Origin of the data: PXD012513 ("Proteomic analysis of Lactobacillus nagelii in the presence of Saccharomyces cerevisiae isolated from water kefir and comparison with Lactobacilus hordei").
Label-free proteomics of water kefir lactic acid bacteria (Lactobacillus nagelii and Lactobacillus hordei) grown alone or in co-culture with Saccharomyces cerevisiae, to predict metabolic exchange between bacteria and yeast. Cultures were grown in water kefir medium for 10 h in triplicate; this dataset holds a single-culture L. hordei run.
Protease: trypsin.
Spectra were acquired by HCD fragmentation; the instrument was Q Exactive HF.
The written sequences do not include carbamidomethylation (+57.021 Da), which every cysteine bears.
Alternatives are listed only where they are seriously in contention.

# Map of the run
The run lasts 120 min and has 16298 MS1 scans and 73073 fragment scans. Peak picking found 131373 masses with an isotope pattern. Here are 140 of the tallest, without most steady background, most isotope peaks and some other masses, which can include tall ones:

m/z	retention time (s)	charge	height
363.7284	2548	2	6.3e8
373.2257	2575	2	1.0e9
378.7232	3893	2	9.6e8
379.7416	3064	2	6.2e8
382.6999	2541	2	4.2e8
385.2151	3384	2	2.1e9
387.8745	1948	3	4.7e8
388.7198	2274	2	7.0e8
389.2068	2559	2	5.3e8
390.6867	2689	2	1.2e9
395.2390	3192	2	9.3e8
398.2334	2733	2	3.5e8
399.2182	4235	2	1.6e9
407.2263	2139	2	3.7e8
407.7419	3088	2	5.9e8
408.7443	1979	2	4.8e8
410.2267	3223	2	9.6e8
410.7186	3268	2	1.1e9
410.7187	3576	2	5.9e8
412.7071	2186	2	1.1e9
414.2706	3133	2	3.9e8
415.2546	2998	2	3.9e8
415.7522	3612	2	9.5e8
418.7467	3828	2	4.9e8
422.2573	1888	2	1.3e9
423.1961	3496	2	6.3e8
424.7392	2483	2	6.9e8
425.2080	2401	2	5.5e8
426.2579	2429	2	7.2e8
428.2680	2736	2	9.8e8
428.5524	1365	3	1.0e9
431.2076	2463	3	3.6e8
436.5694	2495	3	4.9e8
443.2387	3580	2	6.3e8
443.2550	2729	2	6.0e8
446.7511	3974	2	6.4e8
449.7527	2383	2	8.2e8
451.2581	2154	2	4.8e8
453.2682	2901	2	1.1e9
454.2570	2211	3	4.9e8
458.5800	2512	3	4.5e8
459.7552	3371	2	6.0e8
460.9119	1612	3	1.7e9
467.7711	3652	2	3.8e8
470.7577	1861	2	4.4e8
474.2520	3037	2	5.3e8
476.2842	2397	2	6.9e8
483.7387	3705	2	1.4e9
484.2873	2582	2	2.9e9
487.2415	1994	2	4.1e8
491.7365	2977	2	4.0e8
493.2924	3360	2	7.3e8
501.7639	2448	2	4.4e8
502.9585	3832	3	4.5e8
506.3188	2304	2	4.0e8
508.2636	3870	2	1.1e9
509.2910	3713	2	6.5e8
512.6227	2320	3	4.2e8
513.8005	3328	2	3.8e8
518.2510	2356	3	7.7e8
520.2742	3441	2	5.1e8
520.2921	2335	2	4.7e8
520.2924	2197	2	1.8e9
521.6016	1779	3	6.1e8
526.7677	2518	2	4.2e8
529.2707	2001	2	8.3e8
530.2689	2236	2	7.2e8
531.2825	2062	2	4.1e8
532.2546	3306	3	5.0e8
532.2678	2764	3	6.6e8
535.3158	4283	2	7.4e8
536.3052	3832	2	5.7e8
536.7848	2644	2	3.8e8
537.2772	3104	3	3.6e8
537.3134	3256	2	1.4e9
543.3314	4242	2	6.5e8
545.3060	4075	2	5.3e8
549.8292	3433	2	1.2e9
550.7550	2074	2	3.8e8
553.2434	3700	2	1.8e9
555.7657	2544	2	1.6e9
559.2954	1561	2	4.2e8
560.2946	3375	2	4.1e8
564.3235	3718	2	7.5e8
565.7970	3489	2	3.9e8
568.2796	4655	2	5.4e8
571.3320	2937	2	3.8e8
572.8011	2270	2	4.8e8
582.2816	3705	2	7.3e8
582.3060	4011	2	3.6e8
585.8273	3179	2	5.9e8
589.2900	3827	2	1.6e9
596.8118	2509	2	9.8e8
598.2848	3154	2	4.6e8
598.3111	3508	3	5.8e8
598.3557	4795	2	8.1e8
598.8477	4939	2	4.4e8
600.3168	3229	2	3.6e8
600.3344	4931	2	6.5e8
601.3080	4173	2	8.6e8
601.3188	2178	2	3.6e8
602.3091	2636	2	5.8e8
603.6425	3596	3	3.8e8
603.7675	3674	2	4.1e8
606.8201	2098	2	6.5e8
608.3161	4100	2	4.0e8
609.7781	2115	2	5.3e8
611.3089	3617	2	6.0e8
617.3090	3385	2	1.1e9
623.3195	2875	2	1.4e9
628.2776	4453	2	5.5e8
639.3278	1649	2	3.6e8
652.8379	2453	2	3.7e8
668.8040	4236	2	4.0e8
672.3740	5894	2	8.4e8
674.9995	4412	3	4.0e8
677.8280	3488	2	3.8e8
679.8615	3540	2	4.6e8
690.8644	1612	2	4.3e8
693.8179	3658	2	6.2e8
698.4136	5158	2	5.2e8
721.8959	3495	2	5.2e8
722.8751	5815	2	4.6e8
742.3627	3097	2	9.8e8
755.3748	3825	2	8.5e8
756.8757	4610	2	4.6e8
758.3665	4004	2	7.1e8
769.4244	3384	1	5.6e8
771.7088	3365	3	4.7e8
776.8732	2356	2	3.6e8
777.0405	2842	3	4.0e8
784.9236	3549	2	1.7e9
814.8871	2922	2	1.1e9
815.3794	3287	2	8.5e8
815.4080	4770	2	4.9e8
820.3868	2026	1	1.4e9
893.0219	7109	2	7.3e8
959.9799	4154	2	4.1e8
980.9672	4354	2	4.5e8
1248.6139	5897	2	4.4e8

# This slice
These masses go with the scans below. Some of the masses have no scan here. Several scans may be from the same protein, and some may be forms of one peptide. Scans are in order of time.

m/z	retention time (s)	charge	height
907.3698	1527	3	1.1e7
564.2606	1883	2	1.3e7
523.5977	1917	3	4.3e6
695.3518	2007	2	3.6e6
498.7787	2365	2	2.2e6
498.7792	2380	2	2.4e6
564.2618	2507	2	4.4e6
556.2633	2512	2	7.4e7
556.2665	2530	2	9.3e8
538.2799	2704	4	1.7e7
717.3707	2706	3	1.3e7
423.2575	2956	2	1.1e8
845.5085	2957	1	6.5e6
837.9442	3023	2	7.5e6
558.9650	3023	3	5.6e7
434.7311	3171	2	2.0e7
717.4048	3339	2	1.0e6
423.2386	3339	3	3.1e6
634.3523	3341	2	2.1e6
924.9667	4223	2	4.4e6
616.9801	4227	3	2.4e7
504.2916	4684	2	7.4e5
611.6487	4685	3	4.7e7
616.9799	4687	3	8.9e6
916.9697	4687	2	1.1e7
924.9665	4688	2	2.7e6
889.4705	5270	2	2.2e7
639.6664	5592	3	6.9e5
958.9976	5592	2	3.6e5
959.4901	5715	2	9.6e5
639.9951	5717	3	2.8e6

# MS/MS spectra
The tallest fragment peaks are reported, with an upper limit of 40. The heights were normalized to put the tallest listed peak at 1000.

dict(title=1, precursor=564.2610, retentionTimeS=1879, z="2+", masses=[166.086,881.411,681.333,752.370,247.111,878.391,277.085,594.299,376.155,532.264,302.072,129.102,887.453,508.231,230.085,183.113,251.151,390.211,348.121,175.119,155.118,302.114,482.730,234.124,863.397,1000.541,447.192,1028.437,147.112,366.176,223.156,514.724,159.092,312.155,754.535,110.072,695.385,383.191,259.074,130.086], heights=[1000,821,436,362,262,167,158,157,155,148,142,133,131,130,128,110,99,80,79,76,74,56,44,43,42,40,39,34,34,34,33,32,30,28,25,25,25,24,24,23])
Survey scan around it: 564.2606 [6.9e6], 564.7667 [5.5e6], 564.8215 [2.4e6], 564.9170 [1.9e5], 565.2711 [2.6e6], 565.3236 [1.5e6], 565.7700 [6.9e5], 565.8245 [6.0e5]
Annotation: y_1 at 175.119, y_3 at 390.211, y_5 at 594.299, y_6 at 681.333, y_7 at 752.370, y_8 at 881.411, y_9 at 1028.437, y_9^2+ at 514.724, b_2 at 247.111, b_3 at 376.155, b_4 at 447.192, y_8-H2O at 863.397, y_9-CH4SO^2+ at 482.730, b_2-CH4SO at 183.113, b_3-CH4SO at 312.155, b_4-CH4SO at 383.191, p-CH4SO^2+ at 532.264, int. M[Oxidation]E-H2O at 259.074, int. M[Oxidation]E at 277.085, int. M[Oxidation]EA at 348.121
Sequence: VM[Oxidation]EASGFSQR
Probability correct: 0.99
Source protein: FAD-dependent oxidoreductase (BSQ49_11245, A0A3Q8CZB4, Liquorilactobacillus hordei)

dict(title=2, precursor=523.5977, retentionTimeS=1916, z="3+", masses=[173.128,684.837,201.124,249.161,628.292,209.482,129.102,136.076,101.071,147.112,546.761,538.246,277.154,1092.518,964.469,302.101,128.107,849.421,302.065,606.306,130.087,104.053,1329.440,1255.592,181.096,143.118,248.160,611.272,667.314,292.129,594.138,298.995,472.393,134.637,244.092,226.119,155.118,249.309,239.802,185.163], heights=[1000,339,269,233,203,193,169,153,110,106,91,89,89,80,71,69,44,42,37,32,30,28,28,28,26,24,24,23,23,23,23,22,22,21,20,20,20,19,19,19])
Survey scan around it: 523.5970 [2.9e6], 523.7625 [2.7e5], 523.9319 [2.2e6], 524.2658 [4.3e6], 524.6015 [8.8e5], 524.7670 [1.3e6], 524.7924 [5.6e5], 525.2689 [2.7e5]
Annotation: y_1 at 147.112, y_2 at 248.160, y_6 at 606.306, y_8 at 849.421, y_9 at 964.469, y_11 at 1255.592, y_11^2+ at 628.292, y_12^2+ at 684.837, b_2 at 201.124, b_9 at 1092.518, b_9^2+ at 546.761, y_1-H2O at 129.102, y_1-NH3 at 130.087, b_9-NH3^2+ at 538.246, a_2 at 173.128, int. QD at 244.092, int. IY-CO at 249.161, int. IY at 277.154, int. YQ at 292.129, imm Q at 101.071, imm Y at 136.076
Sequence: TVIYQDDKETGATK
Probability correct: 0.99
Source protein: FAD-dependent oxidoreductase (BSQ49_11245, A0A3Q8CZB4, Liquorilactobacillus hordei)

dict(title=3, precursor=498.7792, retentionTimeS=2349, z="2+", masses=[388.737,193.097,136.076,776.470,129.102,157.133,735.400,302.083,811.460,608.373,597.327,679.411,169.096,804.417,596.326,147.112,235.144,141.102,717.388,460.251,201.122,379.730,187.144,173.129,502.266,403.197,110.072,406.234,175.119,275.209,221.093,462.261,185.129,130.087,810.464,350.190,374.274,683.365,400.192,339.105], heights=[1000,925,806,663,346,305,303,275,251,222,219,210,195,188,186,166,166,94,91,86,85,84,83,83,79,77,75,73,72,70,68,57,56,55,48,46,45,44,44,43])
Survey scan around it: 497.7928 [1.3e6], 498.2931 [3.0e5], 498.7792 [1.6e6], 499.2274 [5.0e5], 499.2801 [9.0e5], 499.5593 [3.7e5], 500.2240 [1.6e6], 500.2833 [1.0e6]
Annotation: y_1 at 147.112, y_2 at 275.209, y_3 at 374.274, y_5 at 608.373, y_6 at 679.411, y_7 at 776.470, y_7^2+ at 388.737, b_2 at 221.093, y_1-H2O at 129.102, y_1-NH3 at 130.087, y_7-H2O^2+ at 379.730, a_2 at 193.097, int. PA-CO at 141.102, int. PA at 169.096, int. PASF at 403.197, int. PASFV at 502.266, imm Y at 136.076
Sequence: GYPASFVKK
Probability correct: 0.99
Source protein: FAD-dependent oxidoreductase (BSQ49_11245, A0A3Q8CZB4, Liquorilactobacillus hordei)

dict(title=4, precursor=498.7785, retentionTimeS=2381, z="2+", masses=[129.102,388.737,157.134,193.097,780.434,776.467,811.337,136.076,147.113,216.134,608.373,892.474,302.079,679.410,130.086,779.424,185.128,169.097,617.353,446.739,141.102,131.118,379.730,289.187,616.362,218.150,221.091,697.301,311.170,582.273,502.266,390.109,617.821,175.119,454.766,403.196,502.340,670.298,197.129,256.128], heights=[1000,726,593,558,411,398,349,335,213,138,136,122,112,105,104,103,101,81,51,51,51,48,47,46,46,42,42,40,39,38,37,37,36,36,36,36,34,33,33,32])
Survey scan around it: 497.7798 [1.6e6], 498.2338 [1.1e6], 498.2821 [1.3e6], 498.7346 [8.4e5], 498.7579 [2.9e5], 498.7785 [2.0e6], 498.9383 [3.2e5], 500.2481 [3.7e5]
The same precursor as scan 3. The peaks in common include that scan's b_2, y_1, y_5, y_6, y_7 and y_7^2+.
Annotation: y_1 at 147.113, y_5 at 608.373, y_6 at 679.410, y_7 at 776.467, y_7^2+ at 388.737, b_2 at 221.091, y_1-H2O at 129.102, y_1-NH3 at 130.086, y_7-H2O^2+ at 379.730, a_2 at 193.097, int. PA-CO at 141.102, int. PA at 169.097, int. PAS at 256.128, int. PASF at 403.196, int. PASFV at 502.266, imm Y at 136.076
Sequence: GYPASFVKK
Probability correct: 0.95
Source protein: FAD-dependent oxidoreductase (BSQ49_11245, A0A3Q8CZB4, Liquorilactobacillus hordei)

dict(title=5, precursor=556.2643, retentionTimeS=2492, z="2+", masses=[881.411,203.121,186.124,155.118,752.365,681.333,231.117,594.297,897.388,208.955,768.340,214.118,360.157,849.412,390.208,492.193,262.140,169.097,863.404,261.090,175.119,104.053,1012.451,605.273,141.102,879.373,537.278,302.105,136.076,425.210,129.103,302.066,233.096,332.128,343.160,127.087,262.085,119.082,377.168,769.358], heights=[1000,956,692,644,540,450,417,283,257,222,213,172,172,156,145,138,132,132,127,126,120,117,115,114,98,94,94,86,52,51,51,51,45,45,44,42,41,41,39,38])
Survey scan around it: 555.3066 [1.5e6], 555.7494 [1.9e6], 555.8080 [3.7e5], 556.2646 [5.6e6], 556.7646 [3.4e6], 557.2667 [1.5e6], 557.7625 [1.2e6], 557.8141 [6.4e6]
Against scan 1, the neutral mass is about 15.99 Da lighter. Shared peaks include that scan's y_1, y_3, y_5, y_6, y_7 and y_8. Shifted by that mass: that scan's b_2 to 231.117, b_3 to 360.157, y_9 to 1012.451.
Annotation: y_1 at 175.119, y_3 at 390.208, y_4 at 537.278, y_5 at 594.297, y_6 at 681.333, y_7 at 752.365, y_8 at 881.411, y_9 at 1012.451, b_2 at 231.117, b_3 at 360.157, y_8-H2O at 863.404, a_2 at 203.121, int. ME-CO at 233.096, int. ME at 261.090, int. MEA at 332.128, imm M at 104.053
Sequence: VMEASGFSQR
Probability correct: 0.99
Source protein: FAD-dependent oxidoreductase (BSQ49_11245, A0A3Q8CZB4, Liquorilactobacillus hordei)

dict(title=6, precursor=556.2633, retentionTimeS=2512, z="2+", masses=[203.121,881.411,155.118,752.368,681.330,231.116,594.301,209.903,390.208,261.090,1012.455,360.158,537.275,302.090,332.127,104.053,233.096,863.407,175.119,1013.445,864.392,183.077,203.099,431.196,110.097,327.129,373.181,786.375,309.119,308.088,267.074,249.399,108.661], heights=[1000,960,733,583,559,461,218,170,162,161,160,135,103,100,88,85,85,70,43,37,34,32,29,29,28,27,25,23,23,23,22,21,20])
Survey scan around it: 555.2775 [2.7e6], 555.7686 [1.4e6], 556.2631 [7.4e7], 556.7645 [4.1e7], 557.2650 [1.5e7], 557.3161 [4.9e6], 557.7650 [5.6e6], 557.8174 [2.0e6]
Same precursor as scan 5 and at about the same time. The peaks in common include scan 5's y_1, y_3, y_4, y_5, y_6, y_7, y_8 and y_9.
Annotation: y_1 at 175.119, y_3 at 390.208, y_4 at 537.275, y_5 at 594.301, y_6 at 681.330, y_7 at 752.368, y_8 at 881.411, y_9 at 1012.455, b_2 at 231.116, b_3 at 360.158, b_4 at 431.196, y_3-NH3 at 373.181, y_8-H2O at 863.407, a_2 at 203.121, int. ME-CO at 233.096, int. ME at 261.090, int. MEA at 332.127, imm M at 104.053
Sequence: VMEASGFSQR
Probability correct: 0.99
Source protein: FAD-dependent oxidoreductase (BSQ49_11245, A0A3Q8CZB4, Liquorilactobacillus hordei)

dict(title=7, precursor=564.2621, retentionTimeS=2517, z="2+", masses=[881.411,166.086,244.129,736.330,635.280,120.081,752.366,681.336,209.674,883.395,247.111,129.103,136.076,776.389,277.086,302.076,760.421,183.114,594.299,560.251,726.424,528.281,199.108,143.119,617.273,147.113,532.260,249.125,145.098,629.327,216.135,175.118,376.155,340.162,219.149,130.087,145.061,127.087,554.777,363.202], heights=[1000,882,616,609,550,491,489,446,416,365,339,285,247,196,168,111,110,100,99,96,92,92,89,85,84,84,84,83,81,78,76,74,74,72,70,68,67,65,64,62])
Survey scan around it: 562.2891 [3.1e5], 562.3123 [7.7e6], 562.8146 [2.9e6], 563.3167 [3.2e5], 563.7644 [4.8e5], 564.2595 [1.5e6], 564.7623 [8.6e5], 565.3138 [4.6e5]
Same precursor as scan 1, but 11 min later. Shared peaks include scan 1's b_2, b_3, y_1, y_5, y_6, y_7 and y_8.
Annotation: y_1 at 175.118, y_5 at 594.299, y_6 at 681.336, y_7 at 752.366, y_8 at 881.411, b_2 at 247.111, b_3 at 376.155, b_2-CH4SO at 183.114, p-CH4SO^2+ at 532.260, imm F at 120.081
Sequence: VM[Oxidation]EASGFSQR
Probability correct: 0.99
Source protein: FAD-dependent oxidoreductase (BSQ49_11245, A0A3Q8CZB4, Liquorilactobacillus hordei)

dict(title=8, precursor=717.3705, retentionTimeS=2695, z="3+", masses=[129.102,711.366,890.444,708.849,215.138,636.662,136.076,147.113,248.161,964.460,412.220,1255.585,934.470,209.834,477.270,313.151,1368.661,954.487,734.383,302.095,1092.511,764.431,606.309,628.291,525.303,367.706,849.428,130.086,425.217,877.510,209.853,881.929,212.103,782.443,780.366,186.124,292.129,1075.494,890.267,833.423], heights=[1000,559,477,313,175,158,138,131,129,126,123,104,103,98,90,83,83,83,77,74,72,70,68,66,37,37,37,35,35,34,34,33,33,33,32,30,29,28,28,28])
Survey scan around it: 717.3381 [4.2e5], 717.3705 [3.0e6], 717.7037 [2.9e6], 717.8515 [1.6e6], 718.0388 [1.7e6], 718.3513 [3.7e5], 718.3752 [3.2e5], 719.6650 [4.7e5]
Relative to scan 2, this peptide measures about 581.32 Da heavier. Recurring here: that scan's y_1, y_2, y_6, y_8, y_9, y_11 and y_11^2+. Shifted by that mass: scan 2's b_2 to 782.443 (b_7 here).
Annotation: y_1 at 147.113, y_2 at 248.161, y_5 at 477.270, y_6 at 606.309, y_7^2+ at 367.706, y_8 at 849.428, y_8^2+ at 425.217, y_9 at 964.460, y_10 at 1092.511, y_11 at 1255.585, y_11^2+ at 628.291, y_12 at 1368.661, y_13^2+ at 734.383, y_16^2+ at 890.444, y_17^2+ at 954.487, y_17^3+ at 636.662, b_7 at 782.443, b_12^2+ at 708.849, y_1-H2O at 129.102, y_1-NH3 at 130.086, y_10-NH3 at 1075.494, y_16-NH3^2+ at 881.929, b_7-H2O at 764.431, b_8-H2O at 877.510, a_2 at 215.138, p-H2O^3+ at 711.366, int. PN at 212.103, int. YQ at 292.129, int. PNT at 313.151, int. PNTV at 412.220, int. PNTVI at 525.303, imm Y at 136.076
Sequence: EIKPNTVIYQDDKETGATK
Probability correct: 0.99
Source protein: FAD-dependent oxidoreductase (BSQ49_11245, A0A3Q8CZB4, Liquorilactobacillus hordei)

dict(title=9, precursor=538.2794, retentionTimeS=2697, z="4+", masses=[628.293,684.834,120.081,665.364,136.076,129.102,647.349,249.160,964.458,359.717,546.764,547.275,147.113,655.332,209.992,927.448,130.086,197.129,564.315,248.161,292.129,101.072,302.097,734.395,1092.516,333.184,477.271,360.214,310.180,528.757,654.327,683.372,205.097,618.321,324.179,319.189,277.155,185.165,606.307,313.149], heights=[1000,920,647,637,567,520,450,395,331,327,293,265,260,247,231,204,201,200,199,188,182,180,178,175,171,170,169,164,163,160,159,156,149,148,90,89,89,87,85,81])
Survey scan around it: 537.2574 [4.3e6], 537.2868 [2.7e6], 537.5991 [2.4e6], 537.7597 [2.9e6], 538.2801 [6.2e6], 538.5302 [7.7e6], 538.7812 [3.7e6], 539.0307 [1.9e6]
Same neutral mass as scan 8, at another charge and at about the same time. Shared peaks include scan 8's y_1, y_2, y_5, y_6, y_9, y_10 and y_11^2+.
Annotation: y_1 at 147.113, y_2 at 248.161, y_5 at 477.271, y_6 at 606.307, y_7 at 734.395, y_9 at 964.458, y_10 at 1092.516, y_10^2+ at 546.764, y_11^2+ at 628.293, y_12^2+ at 684.834, b_6 at 683.372, y_1-H2O at 129.102, y_1-NH3 at 130.086, b_5-H2O at 564.315, b_6-H2O at 665.364, b_6-H2O^2+ at 333.184, int. IY-CO at 249.160, int. IY at 277.155, int. YQ at 292.129, int. PNT at 313.149, imm Q at 101.072, imm Y at 136.076
Sequence: EIKPNTVIYQDDKETGATK
Probability correct: 0.99
Source protein: FAD-dependent oxidoreductase (BSQ49_11245, A0A3Q8CZB4, Liquorilactobacillus hordei)

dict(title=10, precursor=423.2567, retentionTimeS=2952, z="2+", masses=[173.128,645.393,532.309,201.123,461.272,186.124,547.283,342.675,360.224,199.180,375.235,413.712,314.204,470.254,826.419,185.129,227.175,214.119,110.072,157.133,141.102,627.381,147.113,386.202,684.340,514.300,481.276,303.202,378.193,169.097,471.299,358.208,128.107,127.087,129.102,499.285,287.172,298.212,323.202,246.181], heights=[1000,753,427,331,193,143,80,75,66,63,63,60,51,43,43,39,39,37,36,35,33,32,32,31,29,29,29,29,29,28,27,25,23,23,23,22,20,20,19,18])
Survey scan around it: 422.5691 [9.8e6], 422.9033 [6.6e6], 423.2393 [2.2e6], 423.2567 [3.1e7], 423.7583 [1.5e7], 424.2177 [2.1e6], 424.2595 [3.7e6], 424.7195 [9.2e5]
Annotation: y_1 at 147.113, y_2 at 246.181, y_3 at 303.202, y_4 at 360.224, y_5 at 461.272, y_6 at 532.309, y_7 at 645.393, y_7^2+ at 323.202, b_2 at 201.123, b_3 at 314.204, y_1-H2O at 129.102, y_6-H2O at 514.300, y_7-H2O at 627.381, a_2 at 173.128, int. LA-CO at 157.133, int. LA at 185.129, int. LL-CO at 199.180, int. GGV at 214.119, int. LL at 227.175, int. LLA at 298.212
Sequence: SLLATGGVK
Probability correct: 0.99
Source protein: FAD-dependent oxidoreductase (BSQ49_11245, A0A3Q8CZB4, Liquorilactobacillus hordei)

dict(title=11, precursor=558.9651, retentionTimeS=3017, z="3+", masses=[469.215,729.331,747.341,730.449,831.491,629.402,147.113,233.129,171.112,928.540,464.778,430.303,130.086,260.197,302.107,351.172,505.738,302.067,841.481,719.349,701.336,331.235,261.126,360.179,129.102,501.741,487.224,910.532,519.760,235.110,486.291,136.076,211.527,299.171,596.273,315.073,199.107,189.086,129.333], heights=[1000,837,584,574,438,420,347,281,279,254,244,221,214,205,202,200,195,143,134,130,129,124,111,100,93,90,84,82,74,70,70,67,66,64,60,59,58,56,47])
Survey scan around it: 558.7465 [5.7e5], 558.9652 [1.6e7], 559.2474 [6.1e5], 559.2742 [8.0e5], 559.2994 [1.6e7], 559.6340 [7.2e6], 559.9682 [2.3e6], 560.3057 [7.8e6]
Annotation: y_1 at 147.113, y_2 at 260.197, y_3 at 331.235, y_4 at 430.303, y_6 at 629.402, y_7 at 730.449, y_8 at 831.491, y_9 at 928.540, y_9^2+ at 464.778, b_4 at 487.224, b_6 at 747.341, y_1-H2O at 129.102, y_1-NH3 at 130.086, y_9-H2O at 910.532, b_4-H2O at 469.215, b_4-H2O^2+ at 235.110, b_6-H2O at 729.331, a_2 at 189.086, a_6 at 719.349, int. VA at 171.112, int. PT at 199.107, int. PY-CO at 233.129, int. PY at 261.126, int. AQV at 299.171, imm Y at 136.076
Sequence: ESNRPYPTTAQVALK
Probability correct: 0.99
Source protein: FAD-dependent oxidoreductase (BSQ49_11245, A0A3Q8CZB4, Liquorilactobacillus hordei)

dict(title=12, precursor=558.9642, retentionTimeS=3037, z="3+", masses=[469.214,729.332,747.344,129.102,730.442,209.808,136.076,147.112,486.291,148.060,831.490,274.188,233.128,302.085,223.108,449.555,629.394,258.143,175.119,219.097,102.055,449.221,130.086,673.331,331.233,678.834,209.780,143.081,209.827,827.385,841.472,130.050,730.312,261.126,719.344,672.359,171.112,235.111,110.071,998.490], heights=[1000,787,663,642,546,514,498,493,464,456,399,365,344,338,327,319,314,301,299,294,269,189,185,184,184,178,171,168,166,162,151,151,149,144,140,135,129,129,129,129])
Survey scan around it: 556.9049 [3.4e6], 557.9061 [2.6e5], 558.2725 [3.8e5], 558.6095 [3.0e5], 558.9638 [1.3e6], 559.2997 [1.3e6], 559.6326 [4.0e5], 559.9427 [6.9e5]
The same precursor as scan 11 and at about the same time. The peaks in common include scan 11's b_6, y_1, y_3, y_6, y_7 and y_8.
Annotation: y_1 at 147.112, y_3 at 331.233, y_6 at 629.394, y_7 at 730.442, y_8 at 831.490, b_6 at 747.344, y_1-H2O at 129.102, y_1-NH3 at 130.086, b_4-H2O at 469.214, b_4-H2O^2+ at 235.111, b_6-H2O at 729.332, b_6-NH3 at 730.312, a_1 at 102.055, a_6 at 719.344, int. VA at 171.112, imm Y at 136.076
Sequence: ESNRPYPTTAQVALK
Probability correct: 0.90
Source protein: FAD-dependent oxidoreductase (BSQ49_11245, A0A3Q8CZB4, Liquorilactobacillus hordei)

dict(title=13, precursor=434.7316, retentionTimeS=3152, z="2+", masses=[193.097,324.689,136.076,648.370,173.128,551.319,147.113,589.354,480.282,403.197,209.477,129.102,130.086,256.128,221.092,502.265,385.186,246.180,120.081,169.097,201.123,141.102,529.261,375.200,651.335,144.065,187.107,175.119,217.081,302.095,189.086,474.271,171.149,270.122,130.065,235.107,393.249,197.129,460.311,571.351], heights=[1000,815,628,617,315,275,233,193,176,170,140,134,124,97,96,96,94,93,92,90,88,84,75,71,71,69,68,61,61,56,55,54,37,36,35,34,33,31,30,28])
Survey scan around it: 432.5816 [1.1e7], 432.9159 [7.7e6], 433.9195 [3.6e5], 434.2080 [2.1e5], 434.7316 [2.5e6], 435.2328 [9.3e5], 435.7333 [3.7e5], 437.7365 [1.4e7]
Against scan 4, the neutral mass is about 128.09 Da lighter. Recurring here: that scan's b_2 and y_1. Moved by the same mass, divided by the ion's charge: that scan's y_5 to 480.282 (y_4 here), y_6 to 551.319 (y_5 here), y_7 to 648.370 (y_6 here), y_7^2+ to 324.689 (y_6^2+ here).
Annotation: y_1 at 147.113, y_2 at 246.180, y_3 at 393.249, y_4 at 480.282, y_5 at 551.319, y_6 at 648.370, y_6^2+ at 324.689, b_2 at 221.092, y_1-H2O at 129.102, y_1-NH3 at 130.086, a_2 at 193.097, int. PA-CO at 141.102, int. PA at 169.097, int. SF at 235.107, int. PAS at 256.128, int. PASF at 403.197, int. PASFV at 502.265, imm F at 120.081, imm Y at 136.076
Sequence: GYPASFVK
Probability correct: 0.99
Source protein: FAD-dependent oxidoreductase (BSQ49_11245, A0A3Q8CZB4, Liquorilactobacillus hordei)

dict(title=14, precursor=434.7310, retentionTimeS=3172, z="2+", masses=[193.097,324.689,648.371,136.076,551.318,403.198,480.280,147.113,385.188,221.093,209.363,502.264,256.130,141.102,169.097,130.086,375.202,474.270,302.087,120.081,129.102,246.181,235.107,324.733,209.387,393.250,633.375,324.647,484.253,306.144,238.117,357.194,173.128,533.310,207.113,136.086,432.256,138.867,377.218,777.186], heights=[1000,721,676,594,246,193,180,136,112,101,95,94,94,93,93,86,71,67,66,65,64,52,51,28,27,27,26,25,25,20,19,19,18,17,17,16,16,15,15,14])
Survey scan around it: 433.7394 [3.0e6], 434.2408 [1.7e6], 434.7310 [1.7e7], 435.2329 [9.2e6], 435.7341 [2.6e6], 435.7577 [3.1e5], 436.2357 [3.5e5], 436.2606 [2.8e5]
The same precursor as scan 13 and at about the same time. The peaks in common include scan 13's b_2, y_1, y_2, y_3, y_4, y_5, y_6 and y_6^2+.
Annotation: y_1 at 147.113, y_2 at 246.181, y_3 at 393.250, y_4 at 480.280, y_5 at 551.318, y_6 at 648.371, y_6^2+ at 324.689, b_2 at 221.093, y_1-H2O at 129.102, y_1-NH3 at 130.086, y_5-H2O at 533.310, a_2 at 193.097, int. PA-CO at 141.102, int. PA at 169.097, int. SF-CO at 207.113, int. SF at 235.107, int. PAS-H2O at 238.117, int. PAS at 256.130, int. ASF at 306.144, int. PASF at 403.198, int. PASFV at 502.264, imm F at 120.081, imm Y at 136.076
Sequence: GYPASFVK
Probability correct: 0.99
Source protein: FAD-dependent oxidoreductase (BSQ49_11245, A0A3Q8CZB4, Liquorilactobacillus hordei)

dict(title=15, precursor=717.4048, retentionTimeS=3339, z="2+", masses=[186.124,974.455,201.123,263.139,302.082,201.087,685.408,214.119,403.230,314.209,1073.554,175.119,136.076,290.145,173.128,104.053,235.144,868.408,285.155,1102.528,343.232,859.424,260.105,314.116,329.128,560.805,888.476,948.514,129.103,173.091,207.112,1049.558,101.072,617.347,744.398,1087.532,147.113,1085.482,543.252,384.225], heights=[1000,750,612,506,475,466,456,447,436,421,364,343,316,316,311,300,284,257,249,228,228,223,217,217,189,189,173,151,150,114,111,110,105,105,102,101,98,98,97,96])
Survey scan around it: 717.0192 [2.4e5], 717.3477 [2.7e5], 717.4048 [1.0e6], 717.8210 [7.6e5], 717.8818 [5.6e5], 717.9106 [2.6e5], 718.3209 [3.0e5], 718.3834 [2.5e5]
Compared with scan 10, this peptide measures about 588.30 Da heavier. Recurring here: scan 10's b_2, b_3 and y_1. Shifted by that mass, divided by the ion's charge: that scan's y_4 to 948.514 (y_9 here), y_5 to 1049.558 (y_10 here), y_7^2+ to 617.347 (y_12^2+ here).
Annotation: y_1 at 147.113, y_9 at 948.514, y_10 at 1049.558, y_11^2+ at 560.805, y_12^2+ at 617.347, b_2 at 201.123, b_3 at 314.209, y_1-H2O at 129.103, a_2 at 173.128, p-CH4SO^2+ at 685.408, int. GGV at 214.119, imm M at 104.053
Sequence: SLLATGGVKEM[Oxidation]LAK
Probability correct: 0.80
Also possible: none of these - 0.20
Source protein: FAD-dependent oxidoreductase (BSQ49_11245, A0A3Q8CZB4, Liquorilactobacillus hordei), if the peptide is right
Looks chimeric with: EAMQDDNNILDR (2+, m/z 717.32): y_1 at 175.119, b_2 at 201.087, y_2 at 290.145, y_3 at 403.230, y_6 at 744.398, y_7 at 859.424, y_8 at 974.455

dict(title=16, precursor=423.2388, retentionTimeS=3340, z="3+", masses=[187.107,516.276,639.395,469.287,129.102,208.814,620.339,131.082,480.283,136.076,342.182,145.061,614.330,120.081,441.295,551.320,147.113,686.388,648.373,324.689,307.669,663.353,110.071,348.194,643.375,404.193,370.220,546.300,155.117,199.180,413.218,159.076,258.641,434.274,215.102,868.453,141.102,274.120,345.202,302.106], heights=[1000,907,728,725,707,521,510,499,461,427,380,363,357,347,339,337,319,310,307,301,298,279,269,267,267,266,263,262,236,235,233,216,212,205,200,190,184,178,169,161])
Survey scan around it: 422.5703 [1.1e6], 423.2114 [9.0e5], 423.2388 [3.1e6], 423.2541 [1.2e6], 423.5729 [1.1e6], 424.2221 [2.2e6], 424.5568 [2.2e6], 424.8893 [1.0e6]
Against scan 13, this peptide measures about 399.25 Da heavier. The peaks in common include that scan's y_1, y_4, y_5, y_6 and y_6^2+. Shifted by that mass: scan 13's b_2 to 620.339 (b_6 here).
Annotation: y_1 at 147.113, y_4 at 480.283, y_5 at 551.320, y_6 at 648.373, y_6^2+ at 324.689, y_8 at 868.453, b_2 at 159.076, b_6 at 620.339, y_1-H2O at 129.102, a_2 at 131.082, imm F at 120.081, imm Y at 136.076
Sequence: SAIKGYPASFVK
Probability correct: 0.99
Source protein: FAD-dependent oxidoreductase (BSQ49_11245, A0A3Q8CZB4, Liquorilactobacillus hordei)
Looks chimeric with: RVNVLGLPANSK (3+, m/z 423.25): b_3 at 370.220, b_4 at 469.287, y_5 at 516.276, b_6 at 639.395, y_7 at 686.388

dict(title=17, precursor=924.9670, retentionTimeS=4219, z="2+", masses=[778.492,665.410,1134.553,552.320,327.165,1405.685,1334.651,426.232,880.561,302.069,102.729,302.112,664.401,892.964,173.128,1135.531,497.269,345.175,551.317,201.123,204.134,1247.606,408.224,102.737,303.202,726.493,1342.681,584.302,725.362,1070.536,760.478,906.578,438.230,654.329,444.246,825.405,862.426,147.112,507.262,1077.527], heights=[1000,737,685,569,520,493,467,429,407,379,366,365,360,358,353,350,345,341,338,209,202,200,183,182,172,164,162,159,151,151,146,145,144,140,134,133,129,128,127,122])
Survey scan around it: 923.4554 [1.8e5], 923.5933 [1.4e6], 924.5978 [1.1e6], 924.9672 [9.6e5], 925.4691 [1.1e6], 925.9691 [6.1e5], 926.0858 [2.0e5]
Annotation: y_1 at 147.112, y_2 at 204.134, y_3 at 303.202, y_5 at 507.262, y_6 at 654.329, y_7 at 725.362, y_8 at 862.426, y_10 at 1077.527, y_11 at 1134.553, y_12 at 1247.606, y_13 at 1334.651, y_14 at 1405.685, b_2 at 201.123, b_4 at 345.175, b_5 at 444.246, b_14 at 1342.681, y_11-CH4SO at 1070.536, b_4-H2O at 327.165, b_5-H2O at 426.232, b_6-H2O at 497.269, b_7-H2O at 584.302, a_2 at 173.128, p-CH4SO^2+ at 892.964
Sequence: SLGSVASIGNTHAFGM[Oxidation]VGK
Probability correct: 0.99
Source protein: FAD-dependent oxidoreductase (BSQ49_11245, A0A3Q8CZB4, Liquorilactobacillus hordei)

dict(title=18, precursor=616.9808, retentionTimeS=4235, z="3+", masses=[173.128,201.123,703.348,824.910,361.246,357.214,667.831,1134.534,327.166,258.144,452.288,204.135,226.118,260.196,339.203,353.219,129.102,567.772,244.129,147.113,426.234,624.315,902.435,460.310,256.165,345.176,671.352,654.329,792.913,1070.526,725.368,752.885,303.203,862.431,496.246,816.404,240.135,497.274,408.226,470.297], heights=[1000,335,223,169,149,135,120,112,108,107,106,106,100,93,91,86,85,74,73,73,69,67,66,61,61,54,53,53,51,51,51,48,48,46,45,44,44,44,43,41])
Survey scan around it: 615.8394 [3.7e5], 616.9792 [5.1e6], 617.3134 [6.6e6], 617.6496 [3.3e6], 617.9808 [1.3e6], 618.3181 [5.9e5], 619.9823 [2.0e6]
Same neutral mass as scan 17, in a different charge state and at about the same time. Shared peaks include scan 17's b_4, y_1, y_2, y_3, y_6, y_7, y_8 and y_11.
Annotation: y_1 at 147.113, y_2 at 204.135, y_3 at 303.203, y_6 at 654.329, y_7 at 725.368, y_8 at 862.431, y_11 at 1134.534, y_11^2+ at 567.772, y_12^2+ at 624.315, y_13^2+ at 667.831, y_14^2+ at 703.348, y_15^2+ at 752.885, y_17^2+ at 824.910, b_2 at 201.123, b_3 at 258.144, b_4 at 345.176, y_1-H2O at 129.102, y_14-CH4SO^2+ at 671.352, y_17-CH4SO^2+ at 792.913, y_17-NH3^2+ at 816.404, b_3-H2O at 240.135, b_4-H2O at 327.166, b_5-H2O at 426.234, b_6-H2O at 497.274, a_2 at 173.128, int. GSV-H2O at 226.118, int. GSV at 244.129, int. LGSV at 357.214
Sequence: SLGSVASIGNTHAFGM[Oxidation]VGK
Probability correct: 0.99
Source protein: FAD-dependent oxidoreductase (BSQ49_11245, A0A3Q8CZB4, Liquorilactobacillus hordei)

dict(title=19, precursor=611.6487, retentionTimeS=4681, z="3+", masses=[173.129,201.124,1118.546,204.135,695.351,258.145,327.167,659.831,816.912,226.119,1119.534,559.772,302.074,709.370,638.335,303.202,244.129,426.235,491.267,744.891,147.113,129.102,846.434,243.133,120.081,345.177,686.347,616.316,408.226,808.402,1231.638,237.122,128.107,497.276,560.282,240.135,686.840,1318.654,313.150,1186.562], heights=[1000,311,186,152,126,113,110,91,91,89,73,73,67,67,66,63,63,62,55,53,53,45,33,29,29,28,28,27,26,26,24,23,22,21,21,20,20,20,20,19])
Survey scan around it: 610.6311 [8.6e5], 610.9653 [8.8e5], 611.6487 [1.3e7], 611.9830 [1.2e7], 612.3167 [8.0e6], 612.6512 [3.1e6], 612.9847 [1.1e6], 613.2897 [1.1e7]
Compared with scan 17, the neutral mass is about 16.00 Da lighter. The peaks in common include that scan's b_2, b_4, y_1, y_2 and y_3. Moved by the same mass: that scan's y_5 to 491.267, y_6 to 638.335, y_7 to 709.370, y_8 to 846.434, y_11 to 1118.546.
Annotation: y_1 at 147.113, y_2 at 204.135, y_3 at 303.202, y_5 at 491.267, y_6 at 638.335, y_7 at 709.370, y_8 at 846.434, y_11 at 1118.546, y_11^2+ at 559.772, y_12 at 1231.638, y_12^2+ at 616.316, y_13 at 1318.654, y_13^2+ at 659.831, y_14^2+ at 695.351, y_15^2+ at 744.891, y_17^2+ at 816.912, b_2 at 201.124, b_3 at 258.145, b_4 at 345.177, y_1-H2O at 129.102, y_14-H2O^2+ at 686.347, y_14-NH3^2+ at 686.840, y_17-NH3^2+ at 808.402, b_3-H2O at 240.135, b_4-H2O at 327.167, b_5-H2O at 426.235, b_6-H2O at 497.276, a_2 at 173.129, int. GSV-H2O at 226.119, int. GSV at 244.129, imm F at 120.081
Sequence: SLGSVASIGNTHAFGMVGK
Probability correct: 0.99
Source protein: FAD-dependent oxidoreductase (BSQ49_11245, A0A3Q8CZB4, Liquorilactobacillus hordei)

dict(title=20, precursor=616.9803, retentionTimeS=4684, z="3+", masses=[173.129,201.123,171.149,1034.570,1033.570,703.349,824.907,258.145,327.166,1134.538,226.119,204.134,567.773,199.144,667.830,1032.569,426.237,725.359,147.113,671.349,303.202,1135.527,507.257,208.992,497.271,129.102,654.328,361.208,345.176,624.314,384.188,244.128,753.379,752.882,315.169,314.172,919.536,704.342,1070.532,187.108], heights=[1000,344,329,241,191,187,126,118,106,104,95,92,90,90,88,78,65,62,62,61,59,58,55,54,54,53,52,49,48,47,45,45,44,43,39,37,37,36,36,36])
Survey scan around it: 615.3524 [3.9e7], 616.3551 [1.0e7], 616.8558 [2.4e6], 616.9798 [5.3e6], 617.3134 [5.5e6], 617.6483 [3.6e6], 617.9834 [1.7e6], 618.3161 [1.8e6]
Same neutral mass as scan 17, in a different charge state, but 8 min later. Shared peaks include that scan's b_4, y_1, y_2, y_3, y_5, y_6, y_7 and y_11.
Annotation: y_1 at 147.113, y_2 at 204.134, y_3 at 303.202, y_5 at 507.257, y_6 at 654.328, y_7 at 725.359, y_11 at 1134.538, y_11^2+ at 567.773, y_12^2+ at 624.314, y_13^2+ at 667.830, y_14^2+ at 703.349, y_15^2+ at 752.882, y_17^2+ at 824.907, b_2 at 201.123, b_3 at 258.145, b_4 at 345.176, y_1-H2O at 129.102, y_2-NH3 at 187.108, y_11-CH4SO at 1070.532, y_14-CH4SO^2+ at 671.349, b_4-H2O at 327.166, b_5-H2O at 426.237, b_6-H2O at 497.271, a_2 at 173.129, int. GSV-H2O at 226.119, int. GSV at 244.128, y_15^2+ M+1 at 753.379
Sequence: SLGSVASIGNTHAFGM[Oxidation]VGK
Probability correct: 0.99
Source protein: FAD-dependent oxidoreductase (BSQ49_11245, A0A3Q8CZB4, Liquorilactobacillus hordei)

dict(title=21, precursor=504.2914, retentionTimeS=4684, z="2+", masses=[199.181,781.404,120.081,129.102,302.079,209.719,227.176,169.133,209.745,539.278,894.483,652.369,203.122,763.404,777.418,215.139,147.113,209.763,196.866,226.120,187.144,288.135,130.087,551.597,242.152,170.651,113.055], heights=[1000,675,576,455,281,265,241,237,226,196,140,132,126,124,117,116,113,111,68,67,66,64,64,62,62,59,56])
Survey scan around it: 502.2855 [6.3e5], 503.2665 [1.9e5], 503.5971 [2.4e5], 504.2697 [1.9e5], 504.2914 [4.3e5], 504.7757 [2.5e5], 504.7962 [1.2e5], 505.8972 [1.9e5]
Annotation: y_1 at 147.113, y_5 at 539.278, y_6 at 652.369, y_7 at 781.404, y_8 at 894.483, b_2 at 227.176, y_1-H2O at 129.102, y_1-NH3 at 130.087, y_7-H2O at 763.404, a_2 at 199.181, imm F at 120.081
Sequence: IIELGSFTK
Probability correct: 0.99
Source protein: Transcriptional regulator (BSQ49_03840, A0A3S6QNE1, Liquorilactobacillus hordei)

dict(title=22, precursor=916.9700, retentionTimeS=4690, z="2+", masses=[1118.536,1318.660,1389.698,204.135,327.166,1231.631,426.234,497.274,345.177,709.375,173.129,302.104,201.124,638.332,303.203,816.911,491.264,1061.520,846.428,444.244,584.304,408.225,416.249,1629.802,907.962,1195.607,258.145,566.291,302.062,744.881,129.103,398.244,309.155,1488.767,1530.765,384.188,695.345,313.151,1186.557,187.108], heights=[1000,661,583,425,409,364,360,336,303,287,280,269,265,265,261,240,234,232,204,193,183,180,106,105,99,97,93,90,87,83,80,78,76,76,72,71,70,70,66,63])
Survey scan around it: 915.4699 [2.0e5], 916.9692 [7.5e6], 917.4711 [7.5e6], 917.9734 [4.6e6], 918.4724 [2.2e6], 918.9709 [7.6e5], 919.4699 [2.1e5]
The same neutral mass as scan 19, in a different charge state and at about the same time. The peaks in common include that scan's y_7, y_8, y_11, y_12, y_13, y_14^2+, y_15^2+ and y_17^2+.
Annotation: y_2 at 204.135, y_3 at 303.203, y_5 at 491.264, y_6 at 638.332, y_7 at 709.375, y_8 at 846.428, y_10 at 1061.520, y_11 at 1118.536, y_12 at 1231.631, y_13 at 1318.660, y_14 at 1389.698, y_14^2+ at 695.345, y_15 at 1488.767, y_15^2+ at 744.881, y_17^2+ at 816.911, b_2 at 201.124, b_3 at 258.145, b_4 at 345.177, b_5 at 444.244, b_13 at 1195.607, b_17 at 1629.802, y_1-H2O at 129.103, y_2-NH3 at 187.108, b_4-H2O at 327.166, b_5-H2O at 426.234, b_6-H2O at 497.274, b_7-H2O at 584.304, a_2 at 173.129, a_5 at 416.249, p-H2O^2+ at 907.962
Sequence: SLGSVASIGNTHAFGMVGK
Probability correct: 0.99
Source protein: FAD-dependent oxidoreductase (BSQ49_11245, A0A3Q8CZB4, Liquorilactobacillus hordei)

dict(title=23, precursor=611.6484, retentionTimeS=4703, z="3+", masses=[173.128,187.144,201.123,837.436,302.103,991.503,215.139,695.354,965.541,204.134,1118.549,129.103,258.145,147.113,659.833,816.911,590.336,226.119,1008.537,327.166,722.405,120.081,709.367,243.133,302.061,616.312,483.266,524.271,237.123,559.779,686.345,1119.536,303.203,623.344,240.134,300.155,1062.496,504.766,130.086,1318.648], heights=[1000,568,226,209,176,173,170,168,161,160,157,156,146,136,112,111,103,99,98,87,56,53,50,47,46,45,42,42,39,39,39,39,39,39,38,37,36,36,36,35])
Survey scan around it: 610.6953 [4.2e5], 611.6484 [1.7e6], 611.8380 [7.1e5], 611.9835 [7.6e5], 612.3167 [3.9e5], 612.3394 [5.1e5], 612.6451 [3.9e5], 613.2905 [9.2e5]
Same precursor as scan 19 and at about the same time. Recurring here: that scan's y_7, y_11, y_11^2+, y_12^2+, y_13, y_13^2+, y_14^2+ and y_17^2+.
Annotation: y_1 at 147.113, y_2 at 204.134, y_3 at 303.203, y_7 at 709.367, y_11 at 1118.549, y_11^2+ at 559.779, y_12^2+ at 616.312, y_13 at 1318.648, y_13^2+ at 659.833, y_14^2+ at 695.354, y_17^2+ at 816.911, b_2 at 201.123, b_3 at 258.145, y_1-H2O at 129.103, y_1-NH3 at 130.086, y_14-H2O^2+ at 686.345, b_3-H2O at 240.134, b_4-H2O at 327.166, a_2 at 173.128, imm F at 120.081
Sequence: SLGSVASIGNTHAFGMVGK
Probability correct: 0.99
Source protein: FAD-dependent oxidoreductase (BSQ49_11245, A0A3Q8CZB4, Liquorilactobacillus hordei)

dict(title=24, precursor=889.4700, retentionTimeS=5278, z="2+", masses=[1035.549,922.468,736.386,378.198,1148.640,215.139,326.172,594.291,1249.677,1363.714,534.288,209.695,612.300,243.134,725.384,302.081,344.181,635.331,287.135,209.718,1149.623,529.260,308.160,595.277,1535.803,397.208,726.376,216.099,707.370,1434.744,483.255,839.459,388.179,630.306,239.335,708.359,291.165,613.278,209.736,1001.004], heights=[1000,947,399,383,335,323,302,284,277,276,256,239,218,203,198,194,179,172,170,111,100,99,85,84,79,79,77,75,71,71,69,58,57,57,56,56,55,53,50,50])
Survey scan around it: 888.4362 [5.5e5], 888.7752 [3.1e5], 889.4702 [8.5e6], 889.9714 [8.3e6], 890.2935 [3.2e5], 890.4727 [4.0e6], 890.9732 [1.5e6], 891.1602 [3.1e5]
Annotation: y_3 at 291.165, y_4 at 378.198, y_6 at 534.288, y_7 at 635.331, y_8 at 736.386, y_9 at 922.468, y_10 at 1035.549, y_11 at 1148.640, y_12 at 1249.677, y_13 at 1363.714, y_14 at 1434.744, y_15 at 1535.803, b_2 at 243.134, b_3 at 344.181, b_5 at 529.260, b_6 at 630.306, b_3-H2O at 326.172, b_4-H2O at 397.208, b_6-H2O at 612.300, b_6-NH3 at 613.278, b_7-H2O at 725.384, b_7-NH3 at 726.376, b_8-NH3 at 839.459, a_2 at 215.139, int. NT at 216.099, int. TAN at 287.135
Sequence: ELTANTIIWTTGVSGSK
Probability correct: 0.99
Source protein: FAD-dependent oxidoreductase (BSQ49_11245, A0A3Q8CZB4, Liquorilactobacillus hordei)

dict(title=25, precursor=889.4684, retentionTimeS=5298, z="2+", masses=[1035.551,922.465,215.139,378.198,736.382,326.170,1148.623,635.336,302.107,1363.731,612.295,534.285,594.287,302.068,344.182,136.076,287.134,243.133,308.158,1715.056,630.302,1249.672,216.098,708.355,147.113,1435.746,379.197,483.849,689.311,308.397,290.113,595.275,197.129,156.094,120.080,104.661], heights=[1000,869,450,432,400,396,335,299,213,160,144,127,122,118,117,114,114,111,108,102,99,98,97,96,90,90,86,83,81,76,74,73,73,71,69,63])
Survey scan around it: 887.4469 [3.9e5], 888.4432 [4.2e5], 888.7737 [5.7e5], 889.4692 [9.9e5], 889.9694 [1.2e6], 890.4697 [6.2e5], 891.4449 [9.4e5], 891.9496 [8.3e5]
The same precursor as scan 24 and at about the same time. Shared peaks include that scan's y_6, y_7, y_8, y_9, y_10, y_11, y_12 and y_13.
Annotation: y_1 at 147.113, y_4 at 378.198, y_6 at 534.285, y_7 at 635.336, y_8 at 736.382, y_9 at 922.465, y_10 at 1035.551, y_11 at 1148.623, y_12 at 1249.672, y_13 at 1363.731, b_2 at 243.133, b_3 at 344.182, b_6 at 630.302, b_3-H2O at 326.170, b_6-H2O at 612.295, a_2 at 215.139, int. NT at 216.098, int. TAN at 287.134
Sequence: ELTANTIIWTTGVSGSK
Probability correct: 0.99
Source protein: FAD-dependent oxidoreductase (BSQ49_11245, A0A3Q8CZB4, Liquorilactobacillus hordei)

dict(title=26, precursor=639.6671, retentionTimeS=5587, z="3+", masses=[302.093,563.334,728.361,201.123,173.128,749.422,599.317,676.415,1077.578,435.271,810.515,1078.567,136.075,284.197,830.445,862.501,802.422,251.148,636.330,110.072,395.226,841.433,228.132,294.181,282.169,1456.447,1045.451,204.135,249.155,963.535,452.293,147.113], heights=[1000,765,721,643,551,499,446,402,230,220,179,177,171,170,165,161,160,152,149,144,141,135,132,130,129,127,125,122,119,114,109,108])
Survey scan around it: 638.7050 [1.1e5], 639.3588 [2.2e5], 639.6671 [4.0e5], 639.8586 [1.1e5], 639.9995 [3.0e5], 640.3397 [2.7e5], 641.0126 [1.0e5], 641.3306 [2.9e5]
Annotation: y_1 at 147.113, y_2 at 294.181, y_3 at 395.226, y_5 at 599.317, y_6 at 728.361, y_7 at 841.433, b_2 at 251.148, b_4 at 435.271, b_5 at 563.334, b_5^2+ at 282.169, b_6 at 676.415, b_8-NH3 at 830.445, int. LN at 228.132, imm H at 110.072
Sequence: HLLAQLNGNDIEGFTFK
Probability correct: 0.99
Source protein: FAD-dependent oxidoreductase (BSQ49_11245, A0A3Q8CZB4, Liquorilactobacillus hordei)

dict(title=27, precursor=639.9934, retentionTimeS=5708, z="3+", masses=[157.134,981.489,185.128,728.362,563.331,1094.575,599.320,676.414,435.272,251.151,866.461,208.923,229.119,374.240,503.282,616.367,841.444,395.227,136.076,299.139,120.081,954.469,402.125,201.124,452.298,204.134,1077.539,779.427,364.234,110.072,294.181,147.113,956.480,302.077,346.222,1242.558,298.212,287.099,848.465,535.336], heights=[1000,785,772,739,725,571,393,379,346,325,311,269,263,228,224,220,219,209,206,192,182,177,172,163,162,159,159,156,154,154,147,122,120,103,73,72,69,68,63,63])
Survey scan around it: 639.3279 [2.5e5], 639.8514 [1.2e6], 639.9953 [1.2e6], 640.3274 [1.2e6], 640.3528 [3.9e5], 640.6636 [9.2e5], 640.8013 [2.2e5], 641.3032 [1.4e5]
Against scan 26, this peptide measures about 0.98 Da heavier. Recurring here: that scan's b_5, b_6, y_1, y_2, y_3, y_5, y_6 and y_7.
Annotation: y_1 at 147.113, y_2 at 294.181, y_3 at 395.227, y_5 at 599.320, y_6 at 728.362, y_7 at 841.444, y_8 at 956.480, y_11 at 1242.558, b_2 at 251.151, b_3 at 364.234, b_4 at 435.272, b_5 at 563.331, b_6 at 676.414, b_8 at 848.465, b_10 at 1077.539, b_3-H2O at 346.222, a_5 at 535.336, int. LA-CO at 157.134, int. LA at 185.128, int. LN[Deamidated]-CO at 201.124, int. LN[Deamidated] at 229.119, int. N[Deamidated]GN at 287.099, int. LLA at 298.212, int. N[Deamidated]GND at 402.125, imm H at 110.072, imm F at 120.081
Sequence: HLLAQLN[Deamidated]GNDIEGFTFK
Probability correct: 0.95
Source protein: FAD-dependent oxidoreductase (BSQ49_11245, A0A3Q8CZB4, Liquorilactobacillus hordei)

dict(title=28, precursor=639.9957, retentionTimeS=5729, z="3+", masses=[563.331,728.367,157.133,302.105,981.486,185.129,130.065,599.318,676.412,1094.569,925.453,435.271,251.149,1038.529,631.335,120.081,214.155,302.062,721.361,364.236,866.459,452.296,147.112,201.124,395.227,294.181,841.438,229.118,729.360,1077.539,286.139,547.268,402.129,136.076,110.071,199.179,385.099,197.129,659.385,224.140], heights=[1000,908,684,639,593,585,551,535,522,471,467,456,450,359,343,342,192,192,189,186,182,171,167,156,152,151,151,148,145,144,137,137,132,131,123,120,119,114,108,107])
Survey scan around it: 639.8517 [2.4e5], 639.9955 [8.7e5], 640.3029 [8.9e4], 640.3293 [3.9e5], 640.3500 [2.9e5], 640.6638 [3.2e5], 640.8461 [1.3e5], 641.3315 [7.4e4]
Same precursor as scan 27 and at about the same time. Shared peaks include scan 27's b_6, b_10, y_1, y_2, y_3, y_5, y_6 and y_7.
Annotation: y_1 at 147.112, y_2 at 294.181, y_3 at 395.227, y_5 at 599.318, y_6 at 728.367, y_7 at 841.438, b_2 at 251.149, b_3 at 364.236, b_4 at 435.271, b_5 at 563.331, b_6 at 676.412, b_10 at 1077.539, b_6-NH3 at 659.385, int. LA-CO at 157.133, int. LA at 185.129, int. LN[Deamidated]-CO at 201.124, int. LN[Deamidated] at 229.118, int. LN[Deamidated]G at 286.139, imm H at 110.071, imm F at 120.081
Sequence: HLLAQLN[Deamidated]GNDIEGFTFK
Probability correct: 0.65
Also possible: HLLAQLNGN[Deamidated]DIEGFTFK - 0.25
Source protein: FAD-dependent oxidoreductase (BSQ49_11245, A0A3Q8CZB4, Liquorilactobacillus hordei)

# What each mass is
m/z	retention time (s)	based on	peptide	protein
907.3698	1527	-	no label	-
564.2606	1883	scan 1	VM[Oxidation]EASGFSQR	FAD-dependent oxidoreductase (A0A3Q8CZB4)
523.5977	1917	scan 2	TVIYQDDKETGATK	FAD-dependent oxidoreductase (A0A3Q8CZB4)
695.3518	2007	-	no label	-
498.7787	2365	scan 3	GYPASFVKK	FAD-dependent oxidoreductase (A0A3Q8CZB4)
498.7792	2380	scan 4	GYPASFVKK	FAD-dependent oxidoreductase (A0A3Q8CZB4)
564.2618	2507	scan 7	VM[Oxidation]EASGFSQR	FAD-dependent oxidoreductase (A0A3Q8CZB4)
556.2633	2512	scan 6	VMEASGFSQR	FAD-dependent oxidoreductase (A0A3Q8CZB4)
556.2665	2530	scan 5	VMEASGFSQR	FAD-dependent oxidoreductase (A0A3Q8CZB4)
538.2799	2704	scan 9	EIKPNTVIYQDDKETGATK	FAD-dependent oxidoreductase (A0A3Q8CZB4)
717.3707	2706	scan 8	EIKPNTVIYQDDKETGATK	FAD-dependent oxidoreductase (A0A3Q8CZB4)
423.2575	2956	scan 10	SLLATGGVK	FAD-dependent oxidoreductase (A0A3Q8CZB4)
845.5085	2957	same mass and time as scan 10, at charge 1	SLLATGGVK	FAD-dependent oxidoreductase (A0A3Q8CZB4)
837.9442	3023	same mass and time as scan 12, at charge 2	ESNRPYPTTAQVALK	FAD-dependent oxidoreductase (A0A3Q8CZB4)
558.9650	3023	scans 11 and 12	ESNRPYPTTAQVALK	FAD-dependent oxidoreductase (A0A3Q8CZB4)
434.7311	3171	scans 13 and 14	GYPASFVK	FAD-dependent oxidoreductase (A0A3Q8CZB4)
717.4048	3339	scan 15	SLLATGGVKEM[Oxidation]LAK (uncertain)	FAD-dependent oxidoreductase (A0A3Q8CZB4), if the peptide is right
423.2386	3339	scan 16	SAIKGYPASFVK	FAD-dependent oxidoreductase (A0A3Q8CZB4)
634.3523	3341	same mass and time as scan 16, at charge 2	SAIKGYPASFVK	FAD-dependent oxidoreductase (A0A3Q8CZB4)
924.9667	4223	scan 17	SLGSVASIGNTHAFGM[Oxidation]VGK	FAD-dependent oxidoreductase (A0A3Q8CZB4)
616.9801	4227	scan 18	SLGSVASIGNTHAFGM[Oxidation]VGK	FAD-dependent oxidoreductase (A0A3Q8CZB4)
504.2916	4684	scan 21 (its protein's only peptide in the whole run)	IIELGSFTK	Transcriptional regulator (A0A3S6QNE1) (rests on one peptide)
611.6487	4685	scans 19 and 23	SLGSVASIGNTHAFGMVGK	FAD-dependent oxidoreductase (A0A3Q8CZB4)
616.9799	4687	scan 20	SLGSVASIGNTHAFGM[Oxidation]VGK	FAD-dependent oxidoreductase (A0A3Q8CZB4)
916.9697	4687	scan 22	SLGSVASIGNTHAFGMVGK	FAD-dependent oxidoreductase (A0A3Q8CZB4)
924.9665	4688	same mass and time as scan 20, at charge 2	SLGSVASIGNTHAFGM[Oxidation]VGK	FAD-dependent oxidoreductase (A0A3Q8CZB4)
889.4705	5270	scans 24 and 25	ELTANTIIWTTGVSGSK	FAD-dependent oxidoreductase (A0A3Q8CZB4)
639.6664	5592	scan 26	HLLAQLNGNDIEGFTFK	FAD-dependent oxidoreductase (A0A3Q8CZB4)
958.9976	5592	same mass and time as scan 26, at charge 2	HLLAQLNGNDIEGFTFK	FAD-dependent oxidoreductase (A0A3Q8CZB4)
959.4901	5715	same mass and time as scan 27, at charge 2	HLLAQLN[Deamidated]GNDIEGFTFK	FAD-dependent oxidoreductase (A0A3Q8CZB4)
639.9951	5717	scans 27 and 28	HLLAQLN[Deamidated]GNDIEGFTFK	FAD-dependent oxidoreductase (A0A3Q8CZB4)

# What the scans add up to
- Scans 1, 2, 3, 4, 5, 6, 7, 8, 9, 10, 11, 12, 13, 14, 16, 17, 18, 19, 20, 22, 23, 24, 25, 26, 27 and 28: 11 peptides of FAD-dependent oxidoreductase (BSQ49_11245, A0A3Q8CZB4, Liquorilactobacillus hordei). These scans cover residues 230-275, 306-320, 328-376 and 382-390 of its 402 residues. Scan 15 may belong here too.